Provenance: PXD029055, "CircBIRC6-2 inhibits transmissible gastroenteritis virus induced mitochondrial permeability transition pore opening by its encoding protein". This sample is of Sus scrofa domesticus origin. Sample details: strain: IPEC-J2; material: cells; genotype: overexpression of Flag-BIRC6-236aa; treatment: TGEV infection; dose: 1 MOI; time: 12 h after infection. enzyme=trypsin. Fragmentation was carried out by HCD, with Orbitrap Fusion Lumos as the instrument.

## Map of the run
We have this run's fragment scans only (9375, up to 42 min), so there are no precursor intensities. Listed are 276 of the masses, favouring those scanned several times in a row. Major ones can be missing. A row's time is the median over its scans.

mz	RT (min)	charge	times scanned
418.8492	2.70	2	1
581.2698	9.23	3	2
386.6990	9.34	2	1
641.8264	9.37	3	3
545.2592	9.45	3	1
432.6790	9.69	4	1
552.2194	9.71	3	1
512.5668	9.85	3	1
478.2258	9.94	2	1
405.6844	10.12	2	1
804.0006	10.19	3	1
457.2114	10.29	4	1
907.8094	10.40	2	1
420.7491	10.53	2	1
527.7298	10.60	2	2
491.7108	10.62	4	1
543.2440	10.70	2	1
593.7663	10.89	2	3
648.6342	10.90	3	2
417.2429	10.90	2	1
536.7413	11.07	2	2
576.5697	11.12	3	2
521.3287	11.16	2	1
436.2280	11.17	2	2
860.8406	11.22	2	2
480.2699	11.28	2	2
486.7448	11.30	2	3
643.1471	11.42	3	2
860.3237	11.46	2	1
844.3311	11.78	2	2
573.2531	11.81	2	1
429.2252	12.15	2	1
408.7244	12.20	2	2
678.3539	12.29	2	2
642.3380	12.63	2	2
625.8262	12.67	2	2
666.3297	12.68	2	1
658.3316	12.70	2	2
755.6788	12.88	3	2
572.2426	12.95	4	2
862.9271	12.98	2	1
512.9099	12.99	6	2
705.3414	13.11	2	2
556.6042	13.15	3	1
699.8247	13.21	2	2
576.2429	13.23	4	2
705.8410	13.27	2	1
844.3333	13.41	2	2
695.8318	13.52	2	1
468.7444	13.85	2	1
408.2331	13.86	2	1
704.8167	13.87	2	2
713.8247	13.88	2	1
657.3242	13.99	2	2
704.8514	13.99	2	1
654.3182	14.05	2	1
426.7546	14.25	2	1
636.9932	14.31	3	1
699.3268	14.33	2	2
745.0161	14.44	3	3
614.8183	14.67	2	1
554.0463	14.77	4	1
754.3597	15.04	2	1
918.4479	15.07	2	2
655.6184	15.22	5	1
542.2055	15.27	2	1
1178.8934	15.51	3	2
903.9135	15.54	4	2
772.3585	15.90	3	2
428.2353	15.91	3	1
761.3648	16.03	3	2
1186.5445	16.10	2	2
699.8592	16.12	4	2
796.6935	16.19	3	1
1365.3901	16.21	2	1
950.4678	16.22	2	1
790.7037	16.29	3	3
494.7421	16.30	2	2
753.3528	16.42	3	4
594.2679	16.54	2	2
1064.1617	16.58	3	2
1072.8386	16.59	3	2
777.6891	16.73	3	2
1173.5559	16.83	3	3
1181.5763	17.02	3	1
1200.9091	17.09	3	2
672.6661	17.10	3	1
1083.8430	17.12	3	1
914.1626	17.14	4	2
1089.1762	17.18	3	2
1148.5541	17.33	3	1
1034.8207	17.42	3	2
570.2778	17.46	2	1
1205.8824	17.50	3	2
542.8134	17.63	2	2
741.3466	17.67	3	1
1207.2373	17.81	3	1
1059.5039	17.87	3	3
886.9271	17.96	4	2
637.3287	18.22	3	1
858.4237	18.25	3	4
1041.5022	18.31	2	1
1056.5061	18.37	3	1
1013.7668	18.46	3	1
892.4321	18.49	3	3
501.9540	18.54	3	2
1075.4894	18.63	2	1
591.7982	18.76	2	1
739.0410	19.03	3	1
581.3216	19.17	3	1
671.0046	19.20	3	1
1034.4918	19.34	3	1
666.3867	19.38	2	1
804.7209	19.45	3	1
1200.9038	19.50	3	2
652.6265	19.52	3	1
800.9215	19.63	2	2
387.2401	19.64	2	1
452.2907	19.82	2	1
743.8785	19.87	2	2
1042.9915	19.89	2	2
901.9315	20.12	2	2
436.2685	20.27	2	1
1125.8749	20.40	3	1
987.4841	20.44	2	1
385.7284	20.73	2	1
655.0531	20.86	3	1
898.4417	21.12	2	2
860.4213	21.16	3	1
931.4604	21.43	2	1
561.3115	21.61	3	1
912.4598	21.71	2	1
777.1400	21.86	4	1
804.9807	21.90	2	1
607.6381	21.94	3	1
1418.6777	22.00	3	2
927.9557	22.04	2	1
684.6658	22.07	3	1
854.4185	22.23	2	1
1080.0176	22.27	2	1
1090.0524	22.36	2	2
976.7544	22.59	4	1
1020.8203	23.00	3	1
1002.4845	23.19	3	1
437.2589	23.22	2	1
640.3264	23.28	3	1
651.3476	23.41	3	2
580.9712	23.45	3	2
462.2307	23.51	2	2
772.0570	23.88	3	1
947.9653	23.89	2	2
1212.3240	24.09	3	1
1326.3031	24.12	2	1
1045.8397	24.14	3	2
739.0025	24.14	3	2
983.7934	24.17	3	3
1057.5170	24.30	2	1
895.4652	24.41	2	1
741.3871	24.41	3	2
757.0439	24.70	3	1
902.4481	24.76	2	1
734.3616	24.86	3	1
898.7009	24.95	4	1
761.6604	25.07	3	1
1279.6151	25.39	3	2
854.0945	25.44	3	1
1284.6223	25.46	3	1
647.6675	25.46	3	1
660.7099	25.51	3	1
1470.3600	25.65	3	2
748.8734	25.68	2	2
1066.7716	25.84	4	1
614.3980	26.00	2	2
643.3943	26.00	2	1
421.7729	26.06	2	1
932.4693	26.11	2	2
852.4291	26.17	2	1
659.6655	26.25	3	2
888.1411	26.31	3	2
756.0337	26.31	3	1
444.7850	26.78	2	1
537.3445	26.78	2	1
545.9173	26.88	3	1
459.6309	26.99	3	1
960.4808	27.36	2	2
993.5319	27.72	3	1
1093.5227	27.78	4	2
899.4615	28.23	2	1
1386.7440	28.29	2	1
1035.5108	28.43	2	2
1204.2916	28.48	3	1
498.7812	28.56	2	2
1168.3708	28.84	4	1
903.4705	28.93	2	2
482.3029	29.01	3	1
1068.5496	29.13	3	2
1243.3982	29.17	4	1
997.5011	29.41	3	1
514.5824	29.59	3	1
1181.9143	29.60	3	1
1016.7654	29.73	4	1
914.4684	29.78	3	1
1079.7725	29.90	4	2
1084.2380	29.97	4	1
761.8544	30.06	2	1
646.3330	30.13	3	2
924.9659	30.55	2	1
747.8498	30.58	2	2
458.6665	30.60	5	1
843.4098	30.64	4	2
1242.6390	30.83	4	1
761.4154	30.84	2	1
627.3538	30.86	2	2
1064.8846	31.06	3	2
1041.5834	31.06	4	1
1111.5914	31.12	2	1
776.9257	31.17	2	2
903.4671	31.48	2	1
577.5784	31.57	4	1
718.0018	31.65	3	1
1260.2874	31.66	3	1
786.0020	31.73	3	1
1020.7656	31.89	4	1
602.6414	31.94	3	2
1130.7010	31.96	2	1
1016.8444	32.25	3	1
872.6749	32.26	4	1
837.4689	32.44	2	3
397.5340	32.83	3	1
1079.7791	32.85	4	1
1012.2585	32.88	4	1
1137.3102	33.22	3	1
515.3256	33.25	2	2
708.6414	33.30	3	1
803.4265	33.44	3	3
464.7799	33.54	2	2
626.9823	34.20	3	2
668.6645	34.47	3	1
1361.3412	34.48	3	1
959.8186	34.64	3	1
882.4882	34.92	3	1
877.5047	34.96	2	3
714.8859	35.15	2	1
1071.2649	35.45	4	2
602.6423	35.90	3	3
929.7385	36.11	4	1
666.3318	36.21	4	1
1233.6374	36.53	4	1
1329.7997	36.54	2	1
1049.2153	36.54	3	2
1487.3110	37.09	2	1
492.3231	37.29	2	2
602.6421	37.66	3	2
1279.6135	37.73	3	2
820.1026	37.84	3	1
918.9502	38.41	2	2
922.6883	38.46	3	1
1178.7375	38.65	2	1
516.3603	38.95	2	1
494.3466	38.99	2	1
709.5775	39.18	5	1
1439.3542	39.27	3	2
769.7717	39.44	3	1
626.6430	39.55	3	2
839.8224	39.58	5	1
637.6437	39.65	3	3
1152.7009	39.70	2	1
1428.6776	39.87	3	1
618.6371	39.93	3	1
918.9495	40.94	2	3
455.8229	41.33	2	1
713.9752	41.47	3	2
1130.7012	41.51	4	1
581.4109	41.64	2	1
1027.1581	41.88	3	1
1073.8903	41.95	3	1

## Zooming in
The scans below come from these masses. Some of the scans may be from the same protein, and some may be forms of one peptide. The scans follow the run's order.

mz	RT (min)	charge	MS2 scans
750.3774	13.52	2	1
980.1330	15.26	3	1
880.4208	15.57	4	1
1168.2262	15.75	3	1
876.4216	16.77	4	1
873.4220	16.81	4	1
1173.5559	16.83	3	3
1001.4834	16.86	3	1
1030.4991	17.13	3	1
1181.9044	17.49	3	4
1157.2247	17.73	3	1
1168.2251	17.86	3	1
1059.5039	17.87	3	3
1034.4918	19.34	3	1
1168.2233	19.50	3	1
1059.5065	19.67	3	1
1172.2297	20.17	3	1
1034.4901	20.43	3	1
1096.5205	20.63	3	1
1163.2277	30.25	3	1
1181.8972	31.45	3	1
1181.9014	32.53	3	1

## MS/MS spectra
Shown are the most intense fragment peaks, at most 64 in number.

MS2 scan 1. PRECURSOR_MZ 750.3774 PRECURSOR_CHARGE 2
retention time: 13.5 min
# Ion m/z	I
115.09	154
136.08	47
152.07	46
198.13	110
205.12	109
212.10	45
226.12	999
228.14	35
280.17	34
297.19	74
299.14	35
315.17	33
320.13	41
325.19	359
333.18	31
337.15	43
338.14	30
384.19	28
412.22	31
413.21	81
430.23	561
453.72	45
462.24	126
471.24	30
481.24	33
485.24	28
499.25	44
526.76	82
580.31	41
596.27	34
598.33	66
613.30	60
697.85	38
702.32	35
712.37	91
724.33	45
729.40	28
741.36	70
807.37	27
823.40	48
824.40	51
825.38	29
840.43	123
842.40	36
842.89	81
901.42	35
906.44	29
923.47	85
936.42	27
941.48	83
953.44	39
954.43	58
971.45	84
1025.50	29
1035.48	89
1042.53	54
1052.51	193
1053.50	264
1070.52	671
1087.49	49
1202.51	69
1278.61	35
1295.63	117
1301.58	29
Top candidate: VPNSSLNQTEPQVS
ID confidence: near certain, 99%
Source protein: Dual E2 ubiquitin-conjugating enzyme/E3 ubiquitin-protein ligase BIRC6 (A0A4X1TAP8)
Assignments:
mz,ion
205.12,y2
333.18,y3
430.23,y4
485.24,b5
598.33,b6
712.37,b7
840.43,b8
941.48,b9
1070.52,b10
1295.63,b12
315.17,y3-H2O
412.22,y4-H2O
413.21,y4-NH3
580.31,b6-H2O
823.40,b8-NH3
923.47,b9-H2O
1052.51,b10-H2O
1053.50,b10-NH3
1278.61,b12-NH3
1042.53,a10
198.13,int. PQ-CO
212.10,int. PN
226.12,int. PQ
228.14,int. LN
299.14,int. PNS
325.19,int. PQV
499.25,int. PNSSL
613.30,int. PNSSLN
824.40,b8-NH3+i

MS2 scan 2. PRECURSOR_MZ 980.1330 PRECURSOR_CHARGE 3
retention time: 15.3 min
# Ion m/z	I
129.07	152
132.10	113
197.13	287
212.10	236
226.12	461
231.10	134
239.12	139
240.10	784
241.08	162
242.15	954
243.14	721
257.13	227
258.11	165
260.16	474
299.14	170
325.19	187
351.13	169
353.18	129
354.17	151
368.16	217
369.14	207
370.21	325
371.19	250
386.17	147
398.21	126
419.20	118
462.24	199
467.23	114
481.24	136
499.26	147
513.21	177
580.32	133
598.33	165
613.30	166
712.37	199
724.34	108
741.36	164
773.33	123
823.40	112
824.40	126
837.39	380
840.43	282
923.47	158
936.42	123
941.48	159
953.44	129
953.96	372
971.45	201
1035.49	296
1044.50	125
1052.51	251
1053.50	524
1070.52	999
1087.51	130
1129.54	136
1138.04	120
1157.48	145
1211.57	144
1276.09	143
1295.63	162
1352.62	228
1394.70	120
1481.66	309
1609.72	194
Against scan 1, the neutral mass is about 1438.64 Da heavier. The peaks in common include scan 1's b6, b7, b8, b9, b10 and b12.
Top candidate: VPNSSLNQTEPQVSSSHNPTSTEEQQL
ID confidence: very likely, 95%
Source protein: Dual E2 ubiquitin-conjugating enzyme/E3 ubiquitin-protein ligase BIRC6 (A0A4X1TAP8)
Assignments:
mz,ion
132.10,y1
260.16,y2
197.13,b2
398.21,b4
598.33,b6
712.37,b7
840.43,b8
941.48,b9
1070.52,b10
1295.63,b12
1394.70,b13
953.96,b18^2
1211.57,b23^2
1276.09,b24^2
242.15,y2-H2O
243.14,y2-NH3
370.21,y3-H2O
371.19,y3-NH3
499.26,y4-H2O
1352.62,y12-H2O
467.23,b5-H2O
580.32,b6-H2O
823.40,b8-NH3
923.47,b9-H2O
1052.51,b10-H2O
1053.50,b10-NH3
1044.50,b20-NH3^2
1087.51,b21-H2O^2
1138.04,b22-H2O^2
212.10,int. PN
226.12,int. PQ
231.10,int. TE
240.10,int. EQ-H2O
257.13,int. QQ
258.11,int. EQ
299.14,int. PNS
325.19,int. PQV
368.16,int. EQQ-H2O
386.17,int. EQQ
613.30,int. PNSSLN

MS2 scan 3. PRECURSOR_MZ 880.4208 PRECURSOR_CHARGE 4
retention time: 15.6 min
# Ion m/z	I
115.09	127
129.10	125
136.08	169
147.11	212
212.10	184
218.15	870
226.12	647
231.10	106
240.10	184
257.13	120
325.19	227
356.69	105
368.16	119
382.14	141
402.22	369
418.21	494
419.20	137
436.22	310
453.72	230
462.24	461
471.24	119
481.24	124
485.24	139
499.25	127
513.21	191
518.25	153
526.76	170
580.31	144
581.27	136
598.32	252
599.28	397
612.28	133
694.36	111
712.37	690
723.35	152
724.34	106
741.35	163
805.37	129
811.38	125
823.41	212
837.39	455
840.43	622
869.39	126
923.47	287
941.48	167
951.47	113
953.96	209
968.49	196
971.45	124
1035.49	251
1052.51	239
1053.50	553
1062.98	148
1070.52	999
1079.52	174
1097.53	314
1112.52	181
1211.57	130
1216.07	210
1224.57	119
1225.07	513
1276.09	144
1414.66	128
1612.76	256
Compared with scan 2, the neutral mass is about 580.28 Da heavier. Shared peaks include that scan's b6, b7, b8, b9, b10, b18^2, b23^2 and b24^2.
Top candidate: VPNSSLNQTEPQVSSSHNPTSTEEQQLYW(diox)AK
ID confidence: very likely, 90%
Source protein: Dual E2 ubiquitin-conjugating enzyme/E3 ubiquitin-protein ligase BIRC6 (A0A4X1TAP8)
Assignments:
mz,ion
147.11,y1
218.15,y2
436.22,y3
599.28,y4
356.69,y5^2
968.49,y7
1097.53,y8
1414.66,y11
1612.76,y13
1062.98,y18^2
1112.52,y19^2
1225.07,y21^2
485.24,b5
598.32,b6
712.37,b7
840.43,b8
941.48,b9
1070.52,b10
953.96,b18^2
1211.57,b23^2
1276.09,b24^2
129.10,y1-H2O
418.21,y3-H2O
419.20,y3-NH3
581.27,y4-H2O
951.47,y7-NH3
1079.52,y8-H2O
1216.07,y21-H2O^2
580.31,b6-H2O
694.36,b7-H2O
823.41,b8-NH3
923.47,b9-H2O
1052.51,b10-H2O
1053.50,b10-NH3
212.10,int. PN
226.12,int. PQ
231.10,int. TE
257.13,int. QQ
325.19,int. PQV
382.14,int. YW(diox)
499.25,int. EQQL
136.08,imm(Y)

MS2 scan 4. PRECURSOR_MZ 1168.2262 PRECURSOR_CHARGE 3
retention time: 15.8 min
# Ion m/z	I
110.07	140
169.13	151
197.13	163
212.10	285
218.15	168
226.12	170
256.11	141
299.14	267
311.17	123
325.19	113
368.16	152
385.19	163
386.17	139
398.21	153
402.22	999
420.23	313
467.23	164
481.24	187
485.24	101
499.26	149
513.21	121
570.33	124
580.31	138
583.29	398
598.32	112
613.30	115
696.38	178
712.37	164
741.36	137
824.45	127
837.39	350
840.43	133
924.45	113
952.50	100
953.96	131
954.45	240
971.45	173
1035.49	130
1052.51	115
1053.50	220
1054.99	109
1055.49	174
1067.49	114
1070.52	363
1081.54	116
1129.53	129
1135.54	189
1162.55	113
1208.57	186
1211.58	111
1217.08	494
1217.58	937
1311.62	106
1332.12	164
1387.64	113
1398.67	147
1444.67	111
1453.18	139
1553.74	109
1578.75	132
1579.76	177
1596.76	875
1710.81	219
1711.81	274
Relative to scan 3, the neutral mass is about 16.00 Da lighter. Shared peaks include that scan's b5, b6, b7, b8, b10, b18^2 and y2. Shifted by that mass: scan 3's y3 to 420.23, y4 to 583.29, y7 to 952.50, y8 to 1081.54, y11 to 1398.67.
Top candidate: VPNSSLNQTEPQVSSSHNPTSTEEQQLYW(ox)AK
ID confidence: very likely, 90%
Source protein: Dual E2 ubiquitin-conjugating enzyme/E3 ubiquitin-protein ligase BIRC6 (A0A4X1TAP8)
Assignments:
mz,ion
218.15,y2
420.23,y3
583.29,y4
696.38,y5
952.50,y7
1081.54,y8
1311.62,y10
1398.67,y11
1596.76,y13
1710.81,y14
1054.99,y18^2
1217.08,y21^2
1332.12,y23^2
1453.18,y25^2
197.13,b2
311.17,b3
398.21,b4
485.24,b5
598.32,b6
712.37,b7
840.43,b8
1070.52,b10
953.96,b18^2
402.22,y3-H2O
741.36,y12-H2O^2
1578.75,y13-H2O
1208.57,y21-NH3^2
1387.64,y24-NH3^2
1444.67,y25-NH3^2
467.23,b5-H2O
580.31,b6-H2O
1052.51,b10-H2O
1053.50,b10-NH3
169.13,a2
570.33,a6
1162.55,prec-NH3^3
212.10,int. PN
226.12,int. PQ
299.14,int. PNS
325.19,int. PQV
368.16,int. EQQ-H2O
386.17,int. EQQ
499.26,int. EQQL
613.30,int. PNSSLN
110.07,imm(H)
1055.49,y18^2+i
1217.58,y21^2+i
1579.76,y13-H2O+i
1711.81,y14+i

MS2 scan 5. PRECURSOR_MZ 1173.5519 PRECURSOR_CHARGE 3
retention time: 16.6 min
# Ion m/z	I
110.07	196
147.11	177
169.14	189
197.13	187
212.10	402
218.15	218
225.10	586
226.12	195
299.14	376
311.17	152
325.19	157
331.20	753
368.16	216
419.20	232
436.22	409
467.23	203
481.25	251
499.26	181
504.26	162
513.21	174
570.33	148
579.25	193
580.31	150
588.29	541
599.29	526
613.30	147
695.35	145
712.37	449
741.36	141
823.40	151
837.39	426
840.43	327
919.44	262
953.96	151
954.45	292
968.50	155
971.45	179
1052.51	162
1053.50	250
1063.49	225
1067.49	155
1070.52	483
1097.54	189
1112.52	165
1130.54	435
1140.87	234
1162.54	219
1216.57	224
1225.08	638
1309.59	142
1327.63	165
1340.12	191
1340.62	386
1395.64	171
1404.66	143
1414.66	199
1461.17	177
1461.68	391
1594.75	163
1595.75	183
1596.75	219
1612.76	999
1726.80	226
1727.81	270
The same neutral mass as scan 3, at another charge. Shared peaks include that scan's y3, y4, y7, y8, y11, y13, y19^2 and y21^2.
Top candidate: VPNSSLNQTEPQVSSSHNPTSTEEQQLYW(diox)AK
ID confidence: very likely, 90%
Source protein: Dual E2 ubiquitin-conjugating enzyme/E3 ubiquitin-protein ligase BIRC6 (A0A4X1TAP8)
Assignments:
mz,ion
147.11,y1
218.15,y2
436.22,y3
599.29,y4
968.50,y7
1097.54,y8
1327.63,y10
1414.66,y11
1612.76,y13
1726.80,y14
1112.52,y19^2
1225.08,y21^2
1461.17,y25^2
197.13,b2
311.17,b3
712.37,b7
840.43,b8
1070.52,b10
953.96,b18^2
1340.12,b25^2
419.20,y3-NH3
1594.75,y13-H2O
1216.57,y21-NH3^2
467.23,b5-H2O
580.31,b6-H2O
823.40,b8-NH3
1052.51,b10-H2O
1053.50,b10-NH3
1395.64,b26-NH3^2
169.14,a2
212.10,int. PN
225.10,int. SH
226.12,int. PQ
299.14,int. PNS
325.19,int. PQV
499.26,int. EQQL
613.30,int. PNSSLN
110.07,imm(H)
954.45,b18^2+i
1340.62,b25^2+i
1461.68,y25^2+i
1595.75,y13-H2O+i
1596.75,y13-H2O+2i
1727.81,y14+i

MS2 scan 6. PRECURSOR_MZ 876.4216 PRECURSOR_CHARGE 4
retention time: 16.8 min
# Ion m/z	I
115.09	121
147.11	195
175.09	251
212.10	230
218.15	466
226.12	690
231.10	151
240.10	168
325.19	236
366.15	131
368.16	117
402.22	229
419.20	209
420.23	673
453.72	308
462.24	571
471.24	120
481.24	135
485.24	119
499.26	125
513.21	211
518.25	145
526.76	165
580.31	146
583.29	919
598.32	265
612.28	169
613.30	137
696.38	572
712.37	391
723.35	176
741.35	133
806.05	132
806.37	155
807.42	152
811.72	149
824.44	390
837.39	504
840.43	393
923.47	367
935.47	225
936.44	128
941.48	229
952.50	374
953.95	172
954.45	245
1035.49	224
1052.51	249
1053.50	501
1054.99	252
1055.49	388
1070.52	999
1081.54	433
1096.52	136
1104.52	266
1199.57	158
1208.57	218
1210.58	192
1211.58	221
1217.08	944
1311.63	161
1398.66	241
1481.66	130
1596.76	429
Same neutral mass as scan 4, in a different charge state. Shared peaks include scan 4's y5, y7, y8, y10, y11, y13, y18^2 and y21^2.
Top candidate: VPNSSLNQTEPQVSSSHNPTSTEEQQLYW(ox)AK
ID confidence: likely, 70%
Not ruled out: PVNSSLNQTEPQVSSSHNPTSTEEQQLYW(ox)AK, long shot, 20%
Source protein: Dual E2 ubiquitin-conjugating enzyme/E3 ubiquitin-protein ligase BIRC6 (A0A4X1TAP8), if the peptide is right
Assignments for the first candidate:
mz,ion
147.11,y1
218.15,y2
420.23,y3
583.29,y4
696.38,y5
824.44,y6
952.50,y7
1081.54,y8
1210.58,y9
1311.63,y10
1398.66,y11
1596.76,y13
1054.99,y18^2
1104.52,y19^2
1217.08,y21^2
811.72,y21^3
485.24,b5
598.32,b6
712.37,b7
840.43,b8
941.48,b9
1070.52,b10
953.95,b18^2
1096.52,b21^2
1211.58,b23^2
402.22,y3-H2O
807.42,y6-NH3
935.47,y7-NH3
741.35,y12-H2O^2
1208.57,y21-NH3^2
580.31,b6-H2O
923.47,b9-H2O
1052.51,b10-H2O
1053.50,b10-NH3
212.10,int. PN
226.12,int. PQ
231.10,int. TE
325.19,int. PQV
366.15,int. YW(ox)
499.26,int. EQQL
613.30,int. PNSSLN
954.45,b18^2+i
1055.49,y18^2+i

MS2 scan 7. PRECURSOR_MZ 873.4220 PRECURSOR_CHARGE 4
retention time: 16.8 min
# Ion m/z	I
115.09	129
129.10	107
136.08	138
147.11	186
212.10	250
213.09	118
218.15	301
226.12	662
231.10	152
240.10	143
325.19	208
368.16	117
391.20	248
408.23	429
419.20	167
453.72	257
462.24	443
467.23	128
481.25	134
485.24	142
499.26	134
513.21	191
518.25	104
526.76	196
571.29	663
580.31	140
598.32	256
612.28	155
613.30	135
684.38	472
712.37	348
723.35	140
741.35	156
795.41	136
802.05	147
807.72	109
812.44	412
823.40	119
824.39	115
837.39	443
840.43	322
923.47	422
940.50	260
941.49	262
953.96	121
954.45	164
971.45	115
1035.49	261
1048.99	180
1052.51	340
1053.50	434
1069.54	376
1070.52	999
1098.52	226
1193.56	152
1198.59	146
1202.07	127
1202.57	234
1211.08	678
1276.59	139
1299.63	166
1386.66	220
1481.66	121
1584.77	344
Against scan 4, the neutral mass is about 12.00 Da lighter. The peaks in common include scan 4's b5, b6, b7, b8, b10, b18^2 and y2. Shifted by that mass: that scan's y3 to 408.23, y4 to 571.29, y5 to 684.38, y7 to 940.50, y8 to 1069.54.
Top candidate: VPNSSLNQTEPQVSSSHNPTSTEEQQLYW(kyn)AK
ID confidence: very likely, 85%
Source protein: Dual E2 ubiquitin-conjugating enzyme/E3 ubiquitin-protein ligase BIRC6 (A0A4X1TAP8)
Assignments:
mz,ion
147.11,y1
218.15,y2
408.23,y3
571.29,y4
684.38,y5
812.44,y6
940.50,y7
1069.54,y8
1198.59,y9
1299.63,y10
1386.66,y11
1584.77,y13
1048.99,y18^2
1098.52,y19^2
1211.08,y21^2
807.72,y21^3
824.39,y29^4
485.24,b5
598.32,b6
712.37,b7
840.43,b8
1070.52,b10
953.96,b18^2
129.10,y1-H2O
391.20,y3-NH3
795.41,y6-NH3
462.24,y7-NH3^2
526.76,y8-NH3^2
1202.07,y21-H2O^2
467.23,b5-H2O
580.31,b6-H2O
823.40,b8-NH3
923.47,b9-H2O
1052.51,b10-H2O
1202.57,b23-H2O^2
212.10,int. PN
213.09,int. TE-H2O
226.12,int. PQ
231.10,int. TE
325.19,int. PQV
499.26,int. EQQL
613.30,int. PNSSLN
136.08,imm(Y)

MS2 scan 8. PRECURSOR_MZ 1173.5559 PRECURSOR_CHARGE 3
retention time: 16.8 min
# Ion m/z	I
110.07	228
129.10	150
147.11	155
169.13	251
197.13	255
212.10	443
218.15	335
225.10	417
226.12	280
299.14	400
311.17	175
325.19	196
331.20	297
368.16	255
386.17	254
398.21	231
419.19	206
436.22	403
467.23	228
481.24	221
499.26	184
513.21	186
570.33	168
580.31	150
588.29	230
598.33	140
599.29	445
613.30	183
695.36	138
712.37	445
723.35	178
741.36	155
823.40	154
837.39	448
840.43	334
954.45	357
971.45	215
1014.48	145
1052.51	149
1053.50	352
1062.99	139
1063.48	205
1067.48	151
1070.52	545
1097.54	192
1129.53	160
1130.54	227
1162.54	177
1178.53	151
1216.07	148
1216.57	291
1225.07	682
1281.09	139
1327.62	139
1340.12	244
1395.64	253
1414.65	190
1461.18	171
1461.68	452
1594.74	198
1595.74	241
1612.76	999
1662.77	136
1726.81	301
Same neutral mass as scan 3, in a different charge state. Recurring here: that scan's y2, y3, y4, y8, y11, y13, y18^2 and y21^2.
Top candidate: VPNSSLNQTEPQVSSSHNPTSTEEQQLYW(diox)AK
ID confidence: very likely, 90%
Source protein: Dual E2 ubiquitin-conjugating enzyme/E3 ubiquitin-protein ligase BIRC6 (A0A4X1TAP8)
Assignments:
mz,ion
147.11,y1
218.15,y2
436.22,y3
599.29,y4
1097.54,y8
1327.62,y10
1414.65,y11
1612.76,y13
1726.81,y14
1062.99,y18^2
1225.07,y21^2
1461.18,y25^2
197.13,b2
311.17,b3
398.21,b4
598.33,b6
712.37,b7
840.43,b8
1070.52,b10
1340.12,b25^2
129.10,y1-H2O
419.19,y3-NH3
1594.74,y13-H2O
1595.74,y13-NH3
1216.07,y21-H2O^2
1216.57,y21-NH3^2
1281.09,y22-NH3^2
467.23,b5-H2O
580.31,b6-H2O
823.40,b8-NH3
1052.51,b10-H2O
1053.50,b10-NH3
1395.64,b26-NH3^2
169.13,a2
570.33,a6
212.10,int. PN
225.10,int. SH
226.12,int. PQ
299.14,int. PNS
325.19,int. PQV
368.16,int. EQQ-H2O
386.17,int. EQQ
499.26,int. EQQL
613.30,int. PNSSLN
110.07,imm(H)
1063.48,y18^2+i
1461.68,y25^2+i

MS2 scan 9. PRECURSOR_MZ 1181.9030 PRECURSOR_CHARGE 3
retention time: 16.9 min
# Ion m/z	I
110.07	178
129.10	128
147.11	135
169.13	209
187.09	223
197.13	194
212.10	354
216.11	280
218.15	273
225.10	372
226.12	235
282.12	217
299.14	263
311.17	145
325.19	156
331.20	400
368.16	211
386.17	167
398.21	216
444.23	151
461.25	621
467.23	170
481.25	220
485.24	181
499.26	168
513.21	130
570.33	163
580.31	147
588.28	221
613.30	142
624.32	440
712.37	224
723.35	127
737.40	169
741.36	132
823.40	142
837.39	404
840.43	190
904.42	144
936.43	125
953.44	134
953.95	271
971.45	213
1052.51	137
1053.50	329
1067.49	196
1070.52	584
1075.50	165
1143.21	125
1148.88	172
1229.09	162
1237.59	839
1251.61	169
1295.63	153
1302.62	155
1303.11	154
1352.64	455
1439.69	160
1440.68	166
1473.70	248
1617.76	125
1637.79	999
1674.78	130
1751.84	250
Top candidate: unassigned

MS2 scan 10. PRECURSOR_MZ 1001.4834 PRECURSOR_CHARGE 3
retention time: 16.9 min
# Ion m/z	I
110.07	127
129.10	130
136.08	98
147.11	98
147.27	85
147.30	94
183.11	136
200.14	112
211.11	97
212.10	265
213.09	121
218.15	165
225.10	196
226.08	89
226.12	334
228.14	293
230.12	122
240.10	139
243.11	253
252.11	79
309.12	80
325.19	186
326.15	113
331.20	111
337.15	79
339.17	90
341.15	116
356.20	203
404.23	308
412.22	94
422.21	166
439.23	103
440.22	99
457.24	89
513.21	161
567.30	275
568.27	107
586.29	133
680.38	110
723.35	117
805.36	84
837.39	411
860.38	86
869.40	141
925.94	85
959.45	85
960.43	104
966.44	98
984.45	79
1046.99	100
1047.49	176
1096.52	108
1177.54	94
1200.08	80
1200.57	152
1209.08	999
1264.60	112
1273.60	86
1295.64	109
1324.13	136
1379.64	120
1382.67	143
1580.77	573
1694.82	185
Top candidate: LNQTEPQVSSSHNPTSTEEQQLYWAK
ID confidence: near certain, 99%
Source protein: Dual E2 ubiquitin-conjugating enzyme/E3 ubiquitin-protein ligase BIRC6 (A0A4X1TAP8)
Assignments:
mz,ion
147.11,y1
218.15,y2
404.23,y3
567.30,y4
680.38,y5
1295.64,y10
1382.67,y11
1580.77,y13
1694.82,y14
1046.99,y18^2
1096.52,y19^2
1209.08,y21^2
1273.60,y22^2
1324.13,y23^2
228.14,b2
356.20,b3
457.24,b4
586.29,b5
129.10,y1-H2O
1200.08,y21-H2O^2
1200.57,y21-NH3^2
1264.60,y22-H2O^2
1379.64,y24-NH3^2
211.11,b2-NH3
339.17,b3-NH3
439.23,b4-H2O
440.22,b4-NH3
568.27,b5-H2O
200.14,a2
212.10,int. NP
225.10,int. SH
226.12,int. PQ
230.12,int. QT
243.11,int. NQ
252.11,int. HN
325.19,int. PQV
412.22,int. PQVS
110.07,imm(H)
136.08,imm(Y)
1047.49,y18^2+i

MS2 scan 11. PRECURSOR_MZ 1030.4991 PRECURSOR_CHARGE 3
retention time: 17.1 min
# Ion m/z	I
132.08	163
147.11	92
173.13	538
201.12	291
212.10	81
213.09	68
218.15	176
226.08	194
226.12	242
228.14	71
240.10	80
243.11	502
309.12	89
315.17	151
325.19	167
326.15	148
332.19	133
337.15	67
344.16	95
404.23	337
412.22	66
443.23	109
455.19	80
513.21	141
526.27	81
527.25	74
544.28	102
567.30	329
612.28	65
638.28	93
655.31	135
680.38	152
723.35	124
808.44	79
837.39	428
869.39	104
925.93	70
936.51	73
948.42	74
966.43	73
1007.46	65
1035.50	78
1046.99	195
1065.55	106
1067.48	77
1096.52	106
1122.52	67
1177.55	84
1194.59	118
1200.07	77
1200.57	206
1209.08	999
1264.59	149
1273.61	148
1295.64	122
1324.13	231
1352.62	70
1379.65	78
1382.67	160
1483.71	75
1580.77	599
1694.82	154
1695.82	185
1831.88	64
Against scan 10, the neutral mass is about 87.05 Da heavier. The peaks in common include that scan's y11, y13, y14, y18^2, y19^2, y21^2, y22^2 and y23^2.
Top candidate: SLNQTEPQVSSSHNPTSTEEQQLYWAK
ID confidence: near certain, 99%
Source protein: Dual E2 ubiquitin-conjugating enzyme/E3 ubiquitin-protein ligase BIRC6 (A0A4X1TAP8)
Assignments:
mz,ion
147.11,y1
218.15,y2
404.23,y3
567.30,y4
680.38,y5
808.44,y6
1065.55,y8
1194.59,y9
1295.64,y10
1382.67,y11
1483.71,y12
1580.77,y13
1694.82,y14
1831.88,y15
1046.99,y18^2
1096.52,y19^2
1209.08,y21^2
1273.61,y22^2
1324.13,y23^2
201.12,b2
315.17,b3
443.23,b4
544.28,b5
1177.55,y9-NH3
1200.07,y21-H2O^2
1200.57,y21-NH3^2
1264.59,y22-H2O^2
1379.65,y24-NH3^2
526.27,b5-H2O
527.25,b5-NH3
655.31,b6-H2O
173.13,a2
212.10,int. NP
226.12,int. PQ
228.14,int. LN
243.11,int. NQ
325.19,int. PQV
326.15,int. NQT-H2O
344.16,int. NQT
412.22,int. PQVS
1695.82,y14+i

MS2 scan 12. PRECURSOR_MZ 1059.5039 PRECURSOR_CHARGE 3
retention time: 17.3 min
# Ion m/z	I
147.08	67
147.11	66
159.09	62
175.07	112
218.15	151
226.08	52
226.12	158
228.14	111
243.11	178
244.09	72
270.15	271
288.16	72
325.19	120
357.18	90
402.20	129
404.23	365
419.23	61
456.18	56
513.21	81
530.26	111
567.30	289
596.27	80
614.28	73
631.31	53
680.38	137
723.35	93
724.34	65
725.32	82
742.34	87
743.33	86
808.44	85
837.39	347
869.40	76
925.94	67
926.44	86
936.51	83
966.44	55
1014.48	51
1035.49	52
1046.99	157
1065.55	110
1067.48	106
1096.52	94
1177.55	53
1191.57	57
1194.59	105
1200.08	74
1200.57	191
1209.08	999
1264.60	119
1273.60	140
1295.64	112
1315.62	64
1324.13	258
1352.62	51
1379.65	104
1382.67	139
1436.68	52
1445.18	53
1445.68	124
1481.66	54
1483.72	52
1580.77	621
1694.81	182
Against scan 11, the neutral mass is about 87.01 Da heavier. Recurring here: that scan's y12, y13, y14, y18^2, y19^2, y21^2, y22^2 and y23^2.
Top candidate: SSLNQTEPQVSSSHNPTSTEEQQLYWAK
ID confidence: near certain, 99%
Source protein: Dual E2 ubiquitin-conjugating enzyme/E3 ubiquitin-protein ligase BIRC6 (A0A4X1TAP8)
Assignments:
mz,ion
147.11,y1
218.15,y2
404.23,y3
567.30,y4
680.38,y5
808.44,y6
936.51,y7
1065.55,y8
1194.59,y9
1295.64,y10
1382.67,y11
1483.72,y12
1580.77,y13
1694.81,y14
1046.99,y18^2
1096.52,y19^2
1209.08,y21^2
1273.60,y22^2
1324.13,y23^2
1445.18,y25^2
175.07,b2
288.16,b3
402.20,b4
530.26,b5
631.31,b6
1200.08,y21-H2O^2
1200.57,y21-NH3^2
1264.60,y22-H2O^2
1315.62,y23-NH3^2
1379.65,y24-NH3^2
1436.68,y25-NH3^2
270.15,b3-H2O
614.28,b6-NH3
742.34,b7-H2O
743.33,b7-NH3
147.08,a2
226.12,int. PQ
228.14,int. LN
243.11,int. NQ
325.19,int. PQV
159.09,imm(W)
1445.68,y25^2+i

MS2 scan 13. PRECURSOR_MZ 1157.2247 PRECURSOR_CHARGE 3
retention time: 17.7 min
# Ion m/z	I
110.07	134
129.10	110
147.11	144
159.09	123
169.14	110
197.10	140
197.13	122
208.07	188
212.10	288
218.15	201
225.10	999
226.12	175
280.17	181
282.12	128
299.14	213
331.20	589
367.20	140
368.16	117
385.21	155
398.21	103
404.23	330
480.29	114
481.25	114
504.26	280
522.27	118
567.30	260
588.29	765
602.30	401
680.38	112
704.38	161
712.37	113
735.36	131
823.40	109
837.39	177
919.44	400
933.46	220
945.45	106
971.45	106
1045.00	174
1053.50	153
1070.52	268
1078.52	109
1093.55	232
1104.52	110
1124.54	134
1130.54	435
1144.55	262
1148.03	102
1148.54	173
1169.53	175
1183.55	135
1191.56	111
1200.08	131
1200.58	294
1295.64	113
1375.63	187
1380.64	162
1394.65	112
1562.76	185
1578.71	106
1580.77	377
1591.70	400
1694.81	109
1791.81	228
Top candidate: unknown

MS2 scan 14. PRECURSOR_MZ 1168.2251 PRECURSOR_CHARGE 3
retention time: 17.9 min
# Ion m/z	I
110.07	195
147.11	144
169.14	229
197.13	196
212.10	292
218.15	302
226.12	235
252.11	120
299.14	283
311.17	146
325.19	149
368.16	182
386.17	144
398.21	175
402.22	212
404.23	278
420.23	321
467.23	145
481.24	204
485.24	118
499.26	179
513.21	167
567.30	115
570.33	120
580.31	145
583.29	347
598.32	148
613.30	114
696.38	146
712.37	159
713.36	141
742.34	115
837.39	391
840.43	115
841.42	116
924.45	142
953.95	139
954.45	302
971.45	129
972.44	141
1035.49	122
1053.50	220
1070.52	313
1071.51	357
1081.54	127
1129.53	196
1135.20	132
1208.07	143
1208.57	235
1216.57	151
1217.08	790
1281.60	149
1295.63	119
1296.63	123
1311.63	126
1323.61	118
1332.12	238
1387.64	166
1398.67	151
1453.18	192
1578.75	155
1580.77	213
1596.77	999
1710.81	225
Same precursor as scan 4, but 2 min later. Shared peaks include scan 4's y8, y10, y11, y13, y14, y21^2, y23^2 and y25^2.
Top candidate: VPNSSLNQTEPQVSSSHNPTSTEEQQLYW(ox)AK
ID confidence: likely, 70%
Source protein: Dual E2 ubiquitin-conjugating enzyme/E3 ubiquitin-protein ligase BIRC6 (A0A4X1TAP8), if the peptide is right
Assignments:
mz,ion
147.11,y1
218.15,y2
420.23,y3
583.29,y4
696.38,y5
1081.54,y8
1311.63,y10
1398.67,y11
1596.77,y13
1710.81,y14
924.45,y15^2
1217.08,y21^2
1281.60,y22^2
1332.12,y23^2
1453.18,y25^2
1135.20,y30^3
197.13,b2
311.17,b3
398.21,b4
485.24,b5
598.32,b6
712.37,b7
840.43,b8
1070.52,b10
1295.63,b12
953.95,b18^2
402.22,y3-H2O
1578.75,y13-H2O
1208.07,y21-H2O^2
1208.57,y21-NH3^2
1323.61,y23-NH3^2
1387.64,y24-NH3^2
467.23,b5-H2O
580.31,b6-H2O
1053.50,b10-NH3
169.14,a2
570.33,a6
212.10,int. PN
226.12,int. PQ
252.11,int. HN
299.14,int. PNS
325.19,int. PQV
368.16,int. EQQ-H2O
386.17,int. EQQ
499.26,int. EQQL
613.30,int. PNSSLN
110.07,imm(H)
1296.63,b12+i

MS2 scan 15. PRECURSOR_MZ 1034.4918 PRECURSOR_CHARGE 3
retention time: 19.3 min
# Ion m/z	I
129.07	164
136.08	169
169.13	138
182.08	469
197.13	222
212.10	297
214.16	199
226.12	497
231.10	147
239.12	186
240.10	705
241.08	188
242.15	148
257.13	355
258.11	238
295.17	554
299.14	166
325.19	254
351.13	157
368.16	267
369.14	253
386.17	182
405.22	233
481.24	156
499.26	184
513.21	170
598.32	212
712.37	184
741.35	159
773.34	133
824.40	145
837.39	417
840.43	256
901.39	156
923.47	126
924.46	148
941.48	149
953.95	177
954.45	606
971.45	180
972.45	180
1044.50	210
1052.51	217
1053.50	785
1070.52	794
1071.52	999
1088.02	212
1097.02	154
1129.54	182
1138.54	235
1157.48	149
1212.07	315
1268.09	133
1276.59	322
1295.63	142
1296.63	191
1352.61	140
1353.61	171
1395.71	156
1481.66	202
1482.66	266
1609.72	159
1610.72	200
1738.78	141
Relative to scan 2, the neutral mass is about 163.08 Da heavier. The peaks in common include scan 2's b2, b6, b7, b8, b9, b10, b12 and b18^2.
Top candidate: VPNSSLNQTEPQVSSSHNPTSTEEQQLY
ID confidence: very likely, 90%
Source protein: Dual E2 ubiquitin-conjugating enzyme/E3 ubiquitin-protein ligase BIRC6 (A0A4X1TAP8)
Assignments:
mz,ion
182.08,y1
295.17,y2
197.13,b2
598.32,b6
712.37,b7
840.43,b8
941.48,b9
1070.52,b10
1295.63,b12
953.95,b18^2
405.22,y3-H2O
923.47,b9-H2O
1052.51,b10-H2O
1044.50,b20-NH3^2
1088.02,b21-NH3^2
1138.54,b22-NH3^2
169.13,a2
299.14,int. PNS
325.19,int. PQV
368.16,int. EQQ-H2O
386.17,int. EQQ
499.26,int. EQQL
136.08,imm(Y)
1071.52,b10+i
1296.63,b12+i

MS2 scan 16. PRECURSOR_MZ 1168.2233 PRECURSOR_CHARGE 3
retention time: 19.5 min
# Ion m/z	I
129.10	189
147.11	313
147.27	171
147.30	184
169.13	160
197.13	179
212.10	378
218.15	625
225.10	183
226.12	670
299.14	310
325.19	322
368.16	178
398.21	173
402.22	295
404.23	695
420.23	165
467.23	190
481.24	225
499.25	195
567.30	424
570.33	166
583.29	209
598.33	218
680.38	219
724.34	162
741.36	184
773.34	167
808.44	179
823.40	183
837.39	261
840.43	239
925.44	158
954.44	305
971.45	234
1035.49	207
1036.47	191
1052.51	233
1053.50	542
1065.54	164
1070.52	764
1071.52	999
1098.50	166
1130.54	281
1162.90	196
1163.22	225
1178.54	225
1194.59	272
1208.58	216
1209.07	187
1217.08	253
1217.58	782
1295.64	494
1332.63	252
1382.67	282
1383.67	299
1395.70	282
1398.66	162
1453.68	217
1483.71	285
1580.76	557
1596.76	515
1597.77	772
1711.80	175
Top candidate: VPNSSLNQTEPQVSSSH(ox)NPTSTEEQQLYWAK
ID confidence: toss-up, 45%
Not ruled out: VPNSSLNQTEP(ox)QVSSSHNPTSTEEQQLYWAK, long shot, 15%; VPNSSLNQTEPQVSSSHNP(ox)TSTEEQQLYWAK, long shot, 10%
Source protein: Dual E2 ubiquitin-conjugating enzyme/E3 ubiquitin-protein ligase BIRC6 (A0A4X1TAP8), if the peptide is right
Assignments for the first candidate:
mz,ion
147.11,y1
218.15,y2
404.23,y3
567.30,y4
680.38,y5
808.44,y6
1065.54,y8
1194.59,y9
1382.67,y11
1483.71,y12
1580.76,y13
1217.08,y21^2
1596.76,y28^2
197.13,b2
398.21,b4
598.33,b6
840.43,b8
1070.52,b10
1295.64,b12
129.10,y1-H2O
467.23,b5-H2O
823.40,b8-NH3
1052.51,b10-H2O
1053.50,b10-NH3
169.13,a2
570.33,a6
212.10,int. PN
226.12,int. PQ
299.14,int. PNS
325.19,int. PQV
499.25,int. EQQL
1071.52,b10+i
1383.67,y11+i

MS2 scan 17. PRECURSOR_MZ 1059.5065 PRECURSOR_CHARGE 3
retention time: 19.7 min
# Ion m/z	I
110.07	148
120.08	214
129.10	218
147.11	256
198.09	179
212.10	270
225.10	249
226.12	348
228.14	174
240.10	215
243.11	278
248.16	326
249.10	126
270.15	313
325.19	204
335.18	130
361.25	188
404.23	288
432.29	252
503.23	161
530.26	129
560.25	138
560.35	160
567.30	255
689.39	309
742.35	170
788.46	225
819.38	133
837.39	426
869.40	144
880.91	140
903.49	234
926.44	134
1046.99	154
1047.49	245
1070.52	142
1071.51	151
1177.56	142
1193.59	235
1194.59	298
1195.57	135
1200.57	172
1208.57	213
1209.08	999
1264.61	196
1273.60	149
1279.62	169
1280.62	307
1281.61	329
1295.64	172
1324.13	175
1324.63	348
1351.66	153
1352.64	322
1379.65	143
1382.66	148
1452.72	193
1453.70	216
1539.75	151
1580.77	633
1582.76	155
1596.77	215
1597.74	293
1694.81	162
The same precursor as scan 12, but 2 min later. The peaks in common include that scan's y10, y11, y13, y14, y18^2, y21^2, y22^2 and y23^2.
Top candidate: SSLNQTEPQVSSSHNPTSTEEQQLYWAK
ID confidence: very likely, 90%
Source protein: Dual E2 ubiquitin-conjugating enzyme/E3 ubiquitin-protein ligase BIRC6 (A0A4X1TAP8)
Assignments:
mz,ion
147.11,y1
404.23,y3
567.30,y4
1194.59,y9
1295.64,y10
1382.66,y11
1580.77,y13
1694.81,y14
1046.99,y18^2
1209.08,y21^2
1273.60,y22^2
1324.13,y23^2
530.26,b5
129.10,y1-H2O
1177.56,y9-NH3
1200.57,y21-NH3^2
1264.61,y22-H2O^2
1379.65,y24-NH3^2
270.15,b3-H2O
742.35,b7-H2O
325.19,int. PQV
110.07,imm(H)
1047.49,y18^2+i
1324.63,y23^2+i

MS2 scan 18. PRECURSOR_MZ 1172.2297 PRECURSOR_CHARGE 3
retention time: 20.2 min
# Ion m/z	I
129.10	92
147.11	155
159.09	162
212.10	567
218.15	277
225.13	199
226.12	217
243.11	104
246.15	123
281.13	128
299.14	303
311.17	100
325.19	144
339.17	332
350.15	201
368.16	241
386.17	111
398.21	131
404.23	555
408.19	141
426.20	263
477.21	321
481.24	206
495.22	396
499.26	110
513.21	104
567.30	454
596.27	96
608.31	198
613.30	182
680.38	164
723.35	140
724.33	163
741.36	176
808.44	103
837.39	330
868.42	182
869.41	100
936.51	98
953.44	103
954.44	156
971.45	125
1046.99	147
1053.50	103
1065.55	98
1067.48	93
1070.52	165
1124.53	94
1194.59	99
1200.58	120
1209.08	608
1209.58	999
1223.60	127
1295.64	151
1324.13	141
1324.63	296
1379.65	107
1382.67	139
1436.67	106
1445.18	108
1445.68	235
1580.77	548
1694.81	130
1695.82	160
Against scan 17, this peptide measures about 338.17 Da heavier. Recurring here: that scan's y9, y10, y11, y13, y14, y18^2, y21^2 and y23^2. Moved by the same mass: scan 17's b5 to 868.42 (b8 here).
Top candidate: (fo)-VPNSSLNQTEPQVSSSHNPTSTEEQQLYWAK
ID confidence: very likely, 85%
Source protein: Dual E2 ubiquitin-conjugating enzyme/E3 ubiquitin-protein ligase BIRC6 (A0A4X1TAP8)
Assignments:
mz,ion
147.11,y1
218.15,y2
404.23,y3
567.30,y4
680.38,y5
808.44,y6
1065.55,y8
1194.59,y9
1295.64,y10
1382.67,y11
1580.77,y13
1694.81,y14
1046.99,y18^2
1209.08,y21^2
1324.13,y23^2
1445.18,y25^2
225.13,b2
339.17,b3
426.20,b4
868.42,b8
129.10,y1-H2O
1200.58,y21-NH3^2
1379.65,y24-NH3^2
1436.67,y25-NH3^2
408.19,b4-H2O
495.22,b5-H2O
608.31,b6-H2O
311.17,a3
398.21,a4
212.10,int. PN
226.12,int. PQ
243.11,int. NQ
281.13,int. PNS-H2O
299.14,int. PNS
325.19,int. PQV
350.15,int. YW
368.16,int. EQQ-H2O
386.17,int. EQQ
499.26,int. EQQL
613.30,int. PNSSLN
159.09,imm(W)
1209.58,y21^2+i
1324.63,y23^2+i
1445.68,y25^2+i
1695.82,y14+i

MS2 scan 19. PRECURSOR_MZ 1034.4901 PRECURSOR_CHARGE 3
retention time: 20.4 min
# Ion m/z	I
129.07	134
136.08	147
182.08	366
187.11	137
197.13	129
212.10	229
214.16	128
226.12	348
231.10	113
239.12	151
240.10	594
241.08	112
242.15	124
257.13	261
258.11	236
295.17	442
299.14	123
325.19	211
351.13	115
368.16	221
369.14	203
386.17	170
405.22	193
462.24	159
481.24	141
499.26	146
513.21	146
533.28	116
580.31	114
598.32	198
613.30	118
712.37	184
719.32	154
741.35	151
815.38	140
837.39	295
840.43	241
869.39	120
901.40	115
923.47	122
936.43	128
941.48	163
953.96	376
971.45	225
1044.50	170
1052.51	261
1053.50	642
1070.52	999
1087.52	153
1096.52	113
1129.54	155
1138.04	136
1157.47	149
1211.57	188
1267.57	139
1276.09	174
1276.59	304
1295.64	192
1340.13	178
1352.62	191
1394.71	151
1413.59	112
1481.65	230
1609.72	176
Same precursor as scan 15. Shared peaks include scan 15's b7, b8, b9, b10, b12, b18^2, y1 and y2.
Top candidate: VPNSSLNQTEPQVSSSHNPTSTEEQQLY
ID confidence: very likely, 95%
Source protein: Dual E2 ubiquitin-conjugating enzyme/E3 ubiquitin-protein ligase BIRC6 (A0A4X1TAP8)
Assignments:
mz,ion
182.08,y1
295.17,y2
197.13,b2
598.32,b6
712.37,b7
840.43,b8
941.48,b9
1070.52,b10
1295.64,b12
1394.71,b13
953.96,b18^2
1096.52,b21^2
1211.57,b23^2
1276.09,b24^2
1340.13,b25^2
405.22,y3-H2O
533.28,y4-H2O
580.31,b6-H2O
923.47,b9-H2O
1052.51,b10-H2O
1053.50,b10-NH3
1044.50,b20-NH3^2
1087.52,b21-H2O^2
1138.04,b22-H2O^2
1267.57,b24-NH3^2
187.11,int. VS
212.10,int. PN
214.16,int. QL-CO
226.12,int. PQ
231.10,int. TE
240.10,int. EQ-H2O
242.15,int. QL
257.13,int. QQ
258.11,int. EQ
299.14,int. PNS
325.19,int. PQV
368.16,int. EQQ-H2O
386.17,int. EQQ
499.26,int. EQQL
613.30,int. PNSSLN
136.08,imm(Y)
1276.59,b24^2+i

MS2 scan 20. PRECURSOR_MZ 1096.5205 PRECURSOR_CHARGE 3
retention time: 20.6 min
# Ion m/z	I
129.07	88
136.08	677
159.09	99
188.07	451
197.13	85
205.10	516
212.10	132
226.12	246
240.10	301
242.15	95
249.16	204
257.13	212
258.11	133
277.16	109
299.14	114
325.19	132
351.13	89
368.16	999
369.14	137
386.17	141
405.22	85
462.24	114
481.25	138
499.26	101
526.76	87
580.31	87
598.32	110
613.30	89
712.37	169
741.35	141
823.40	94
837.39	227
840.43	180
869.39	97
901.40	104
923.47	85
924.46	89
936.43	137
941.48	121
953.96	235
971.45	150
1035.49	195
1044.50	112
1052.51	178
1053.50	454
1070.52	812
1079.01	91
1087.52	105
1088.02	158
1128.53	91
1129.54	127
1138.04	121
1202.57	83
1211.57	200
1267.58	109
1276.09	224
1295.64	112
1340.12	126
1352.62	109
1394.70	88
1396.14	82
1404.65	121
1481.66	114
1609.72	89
Against scan 15, this peptide measures about 186.09 Da heavier. Shared peaks include that scan's b2, b6, b7, b8, b9, b10, b12 and b18^2. Moved by the same mass: that scan's y1 to 368.16 (y2 here), y2 to 481.25 (y3 here).
Top candidate: VPNSSLNQTEPQVSSSHNPTSTEEQQLYW
ID confidence: near certain, 98%
Source protein: Dual E2 ubiquitin-conjugating enzyme/E3 ubiquitin-protein ligase BIRC6 (A0A4X1TAP8)
Assignments:
mz,ion
205.10,y1
368.16,y2
481.25,y3
197.13,b2
598.32,b6
712.37,b7
840.43,b8
941.48,b9
1070.52,b10
1295.64,b12
1394.70,b13
953.96,b18^2
1211.57,b23^2
1276.09,b24^2
1340.12,b25^2
580.31,b6-H2O
823.40,b8-NH3
923.47,b9-H2O
1052.51,b10-H2O
1044.50,b20-NH3^2
1087.52,b21-H2O^2
1088.02,b21-NH3^2
1138.04,b22-H2O^2
1202.57,b23-H2O^2
1267.58,b24-NH3^2
212.10,int. PN
226.12,int. PQ
240.10,int. EQ-H2O
242.15,int. QL
249.16,int. LY-CO
257.13,int. QQ
258.11,int. EQ
277.16,int. LY
299.14,int. PNS
325.19,int. PQV
386.17,int. EQQ
405.22,int. QLY
499.26,int. EQQL
613.30,int. PNSSLN
136.08,imm(Y)
159.09,imm(W)

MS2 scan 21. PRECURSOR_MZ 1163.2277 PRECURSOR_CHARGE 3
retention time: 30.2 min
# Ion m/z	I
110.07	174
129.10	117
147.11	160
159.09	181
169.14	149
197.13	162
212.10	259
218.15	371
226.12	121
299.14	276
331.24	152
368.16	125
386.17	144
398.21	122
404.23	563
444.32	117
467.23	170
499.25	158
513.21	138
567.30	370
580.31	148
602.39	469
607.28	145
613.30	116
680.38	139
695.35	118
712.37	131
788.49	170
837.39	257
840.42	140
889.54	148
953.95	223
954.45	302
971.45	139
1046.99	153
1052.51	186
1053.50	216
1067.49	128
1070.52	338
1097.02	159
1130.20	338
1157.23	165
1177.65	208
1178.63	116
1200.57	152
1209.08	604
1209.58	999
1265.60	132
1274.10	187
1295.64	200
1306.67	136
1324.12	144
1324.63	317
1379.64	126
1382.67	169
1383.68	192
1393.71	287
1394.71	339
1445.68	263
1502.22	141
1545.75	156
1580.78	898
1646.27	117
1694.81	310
Against scan 7, this peptide measures about 3.00 Da lighter. Recurring here: that scan's b7, b8, b10, y1 and y2. Shifted by that mass, divided by the ion's charge: that scan's y21^2 to 1209.58.
Top candidate: VPNSSLNQTEPQVSSSHN(deam)PTSTEEQQLYWAK
ID confidence: toss-up, 50%
Not ruled out: VPNSSLNQTEPQ(deam)VSSSHNPTSTEEQQLYWAK, long shot, 20%
Source protein: Dual E2 ubiquitin-conjugating enzyme/E3 ubiquitin-protein ligase BIRC6 (A0A4X1TAP8), if the peptide is right
Assignments for the first candidate:
mz,ion
147.11,y1
218.15,y2
404.23,y3
567.30,y4
680.38,y5
1382.67,y11
1580.78,y13
1209.58,y21^2
1274.10,y22^2
1324.63,y23^2
1445.68,y25^2
1502.22,y26^2
1545.75,y27^2
1646.27,y29^2
1694.81,y30^2
1130.20,y30^3
197.13,b2
398.21,b4
712.37,b7
840.42,b8
1070.52,b10
1295.64,b12
1394.71,b13
954.45,b18^2
1053.50,b20^2
1097.02,b21^2
129.10,y1-H2O
1200.57,y21-H2O^2
1265.60,y22-NH3^2
1379.64,y24-H2O^2
467.23,b5-H2O
580.31,b6-H2O
695.35,b7-NH3
1052.51,b10-H2O
169.14,a2
1157.23,prec-H2O^3
212.10,int. PN
226.12,int. PQ
299.14,int. PNS
368.16,int. EQQ-H2O
386.17,int. EQQ
499.25,int. EQQL
613.30,int. PNSSLN
110.07,imm(H)
159.09,imm(W)
1383.68,y11+i

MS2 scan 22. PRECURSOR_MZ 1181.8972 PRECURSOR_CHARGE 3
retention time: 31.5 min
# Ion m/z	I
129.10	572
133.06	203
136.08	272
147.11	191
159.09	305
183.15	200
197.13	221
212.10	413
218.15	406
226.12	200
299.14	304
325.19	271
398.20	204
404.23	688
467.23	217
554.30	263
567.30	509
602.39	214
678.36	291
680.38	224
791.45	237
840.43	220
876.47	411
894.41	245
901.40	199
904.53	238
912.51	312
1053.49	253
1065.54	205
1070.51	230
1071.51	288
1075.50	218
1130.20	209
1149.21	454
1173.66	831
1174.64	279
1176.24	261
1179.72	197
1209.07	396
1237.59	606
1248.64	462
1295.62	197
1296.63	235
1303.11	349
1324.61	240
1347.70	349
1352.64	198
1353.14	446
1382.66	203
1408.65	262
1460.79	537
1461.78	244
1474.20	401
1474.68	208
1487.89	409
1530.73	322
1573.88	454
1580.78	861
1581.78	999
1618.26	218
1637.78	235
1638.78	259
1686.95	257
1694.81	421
Against scan 3, the neutral mass is about 25.02 Da heavier. Recurring here: that scan's b8, b10, y1 and y2. Shifted by that mass, divided by the ion's charge: that scan's y18^2 to 1075.50, y21^2 to 1237.59.
Top candidate: VPNSSLNQTEPQVSSSH(cam)NPTSTEEQQLYWAK
ID confidence: likely, 70%
Source protein: Dual E2 ubiquitin-conjugating enzyme/E3 ubiquitin-protein ligase BIRC6 (A0A4X1TAP8), if the peptide is right
Assignments:
mz,ion
147.11,y1
218.15,y2
404.23,y3
567.30,y4
680.38,y5
1065.54,y8
1382.66,y11
1580.78,y13
1694.81,y14
1075.50,y18^2
1237.59,y21^2
1352.64,y23^2
197.13,b2
398.20,b4
840.43,b8
1070.51,b10
1295.62,b12
129.10,y1-H2O
467.23,b5-H2O
1053.49,b10-NH3
1637.78,b16-H2O
1638.78,b16-NH3
1176.24,prec-NH3^3
299.14,int. PNS
325.19,int. PQV
136.08,imm(Y)
159.09,imm(W)
1071.51,b10+i
1296.63,b12+i
1353.14,y23^2+i
1581.78,y13+i

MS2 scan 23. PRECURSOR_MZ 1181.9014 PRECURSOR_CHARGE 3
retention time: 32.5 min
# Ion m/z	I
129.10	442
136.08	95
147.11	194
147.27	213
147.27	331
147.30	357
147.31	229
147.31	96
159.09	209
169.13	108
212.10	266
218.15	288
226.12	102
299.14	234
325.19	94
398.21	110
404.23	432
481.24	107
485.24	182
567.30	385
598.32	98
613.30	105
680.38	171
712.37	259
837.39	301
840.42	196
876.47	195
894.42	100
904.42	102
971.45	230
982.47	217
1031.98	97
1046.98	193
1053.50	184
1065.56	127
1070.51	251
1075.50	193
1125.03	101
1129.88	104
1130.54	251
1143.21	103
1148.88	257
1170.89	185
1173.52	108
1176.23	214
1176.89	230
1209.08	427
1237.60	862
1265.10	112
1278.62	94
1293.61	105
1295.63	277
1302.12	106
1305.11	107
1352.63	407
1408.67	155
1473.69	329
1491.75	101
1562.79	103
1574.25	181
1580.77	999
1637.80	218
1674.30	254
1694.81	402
Compared with scan 3, this peptide measures about 25.03 Da heavier. Shared peaks include scan 3's b5, b6, b7, b8, b10, y1 and y2. Moved by the same mass, divided by the ion's charge: scan 3's y18^2 to 1075.50, y21^2 to 1237.60.
Top candidate: VPNSSLNQTEPQVSSSH(cam)NPTSTEEQQLYWAK
ID confidence: likely, 70%
Source protein: Dual E2 ubiquitin-conjugating enzyme/E3 ubiquitin-protein ligase BIRC6 (A0A4X1TAP8), if the peptide is right
Assignments:
mz,ion
147.11,y1
218.15,y2
404.23,y3
567.30,y4
680.38,y5
1580.77,y13
1694.81,y14
1031.98,y17^2
1075.50,y18^2
1237.60,y21^2
1302.12,y22^2
1352.63,y23^2
1473.69,y25^2
1674.30,y29^2
1148.88,y30^3
398.21,b4
485.24,b5
598.32,b6
712.37,b7
840.42,b8
1070.51,b10
1295.63,b12
982.47,b18^2
1125.03,b21^2
129.10,y1-H2O
1278.62,y10-NH3
1293.61,y22-NH3^2
1053.50,b10-NH3
1637.80,b16-H2O
169.13,a2
1176.23,prec-NH3^3
212.10,int. PN
226.12,int. PQ
299.14,int. PNS
325.19,int. PQV
613.30,int. PNSSLN
136.08,imm(Y)
159.09,imm(W)

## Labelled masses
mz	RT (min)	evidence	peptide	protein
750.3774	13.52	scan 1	VPNSSLNQTEPQVS	Dual E2 ubiquitin-conjugating enzyme/E3 ubiquitin-protein ligase BIRC6 (A0A4X1TAP8)
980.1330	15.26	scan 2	VPNSSLNQTEPQVSSSHNPTSTEEQQL	Dual E2 ubiquitin-conjugating enzyme/E3 ubiquitin-protein ligase BIRC6 (A0A4X1TAP8)
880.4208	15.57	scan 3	VPNSSLNQTEPQVSSSHNPTSTEEQQLYW(diox)AK	Dual E2 ubiquitin-conjugating enzyme/E3 ubiquitin-protein ligase BIRC6 (A0A4X1TAP8)
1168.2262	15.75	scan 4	VPNSSLNQTEPQVSSSHNPTSTEEQQLYW(ox)AK	Dual E2 ubiquitin-conjugating enzyme/E3 ubiquitin-protein ligase BIRC6 (A0A4X1TAP8)
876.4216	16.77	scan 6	VPNSSLNQTEPQVSSSHNPTSTEEQQLYW(ox)AK (uncertain)	Dual E2 ubiquitin-conjugating enzyme/E3 ubiquitin-protein ligase BIRC6 (A0A4X1TAP8), if the peptide is right
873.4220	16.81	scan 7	VPNSSLNQTEPQVSSSHNPTSTEEQQLYW(kyn)AK	Dual E2 ubiquitin-conjugating enzyme/E3 ubiquitin-protein ligase BIRC6 (A0A4X1TAP8)
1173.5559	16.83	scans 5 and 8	VPNSSLNQTEPQVSSSHNPTSTEEQQLYW(diox)AK	Dual E2 ubiquitin-conjugating enzyme/E3 ubiquitin-protein ligase BIRC6 (A0A4X1TAP8)
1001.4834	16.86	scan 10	LNQTEPQVSSSHNPTSTEEQQLYWAK	Dual E2 ubiquitin-conjugating enzyme/E3 ubiquitin-protein ligase BIRC6 (A0A4X1TAP8)
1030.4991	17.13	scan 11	SLNQTEPQVSSSHNPTSTEEQQLYWAK	Dual E2 ubiquitin-conjugating enzyme/E3 ubiquitin-protein ligase BIRC6 (A0A4X1TAP8)
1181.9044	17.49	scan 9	unknown	-
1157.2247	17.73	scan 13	unknown	-
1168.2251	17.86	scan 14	VPNSSLNQTEPQVSSSHNPTSTEEQQLYW(ox)AK (uncertain)	Dual E2 ubiquitin-conjugating enzyme/E3 ubiquitin-protein ligase BIRC6 (A0A4X1TAP8), if the peptide is right
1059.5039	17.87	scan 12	SSLNQTEPQVSSSHNPTSTEEQQLYWAK	Dual E2 ubiquitin-conjugating enzyme/E3 ubiquitin-protein ligase BIRC6 (A0A4X1TAP8)
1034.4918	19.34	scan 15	VPNSSLNQTEPQVSSSHNPTSTEEQQLY	Dual E2 ubiquitin-conjugating enzyme/E3 ubiquitin-protein ligase BIRC6 (A0A4X1TAP8)
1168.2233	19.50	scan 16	VPNSSLNQTEPQVSSSH(ox)NPTSTEEQQLYWAK (only a guess)	Dual E2 ubiquitin-conjugating enzyme/E3 ubiquitin-protein ligase BIRC6 (A0A4X1TAP8), if the peptide is right
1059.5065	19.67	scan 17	SSLNQTEPQVSSSHNPTSTEEQQLYWAK	Dual E2 ubiquitin-conjugating enzyme/E3 ubiquitin-protein ligase BIRC6 (A0A4X1TAP8)
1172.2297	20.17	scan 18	(fo)-VPNSSLNQTEPQVSSSHNPTSTEEQQLYWAK	Dual E2 ubiquitin-conjugating enzyme/E3 ubiquitin-protein ligase BIRC6 (A0A4X1TAP8)
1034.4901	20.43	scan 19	VPNSSLNQTEPQVSSSHNPTSTEEQQLY	Dual E2 ubiquitin-conjugating enzyme/E3 ubiquitin-protein ligase BIRC6 (A0A4X1TAP8)
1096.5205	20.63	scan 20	VPNSSLNQTEPQVSSSHNPTSTEEQQLYW	Dual E2 ubiquitin-conjugating enzyme/E3 ubiquitin-protein ligase BIRC6 (A0A4X1TAP8)
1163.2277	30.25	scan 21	VPNSSLNQTEPQVSSSHN(deam)PTSTEEQQLYWAK (uncertain)	Dual E2 ubiquitin-conjugating enzyme/E3 ubiquitin-protein ligase BIRC6 (A0A4X1TAP8), if the peptide is right
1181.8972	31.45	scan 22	VPNSSLNQTEPQVSSSH(cam)NPTSTEEQQLYWAK (uncertain)	Dual E2 ubiquitin-conjugating enzyme/E3 ubiquitin-protein ligase BIRC6 (A0A4X1TAP8), if the peptide is right
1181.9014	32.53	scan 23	VPNSSLNQTEPQVSSSH(cam)NPTSTEEQQLYWAK (uncertain)	Dual E2 ubiquitin-conjugating enzyme/E3 ubiquitin-protein ligase BIRC6 (A0A4X1TAP8), if the peptide is right

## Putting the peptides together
- Scans 1, 2, 3, 4, 5, 7, 8, 10, 11, 12, 15, 17, 18, 19 and 20: 8 peptides of Dual E2 ubiquitin-conjugating enzyme/E3 ubiquitin-protein ligase BIRC6 (A0A4X1TAP8). These scans cover residues 4292-4322 of its 4888 residues. Scans 6, 14, 16, 21, 22 and 23 may belong here too.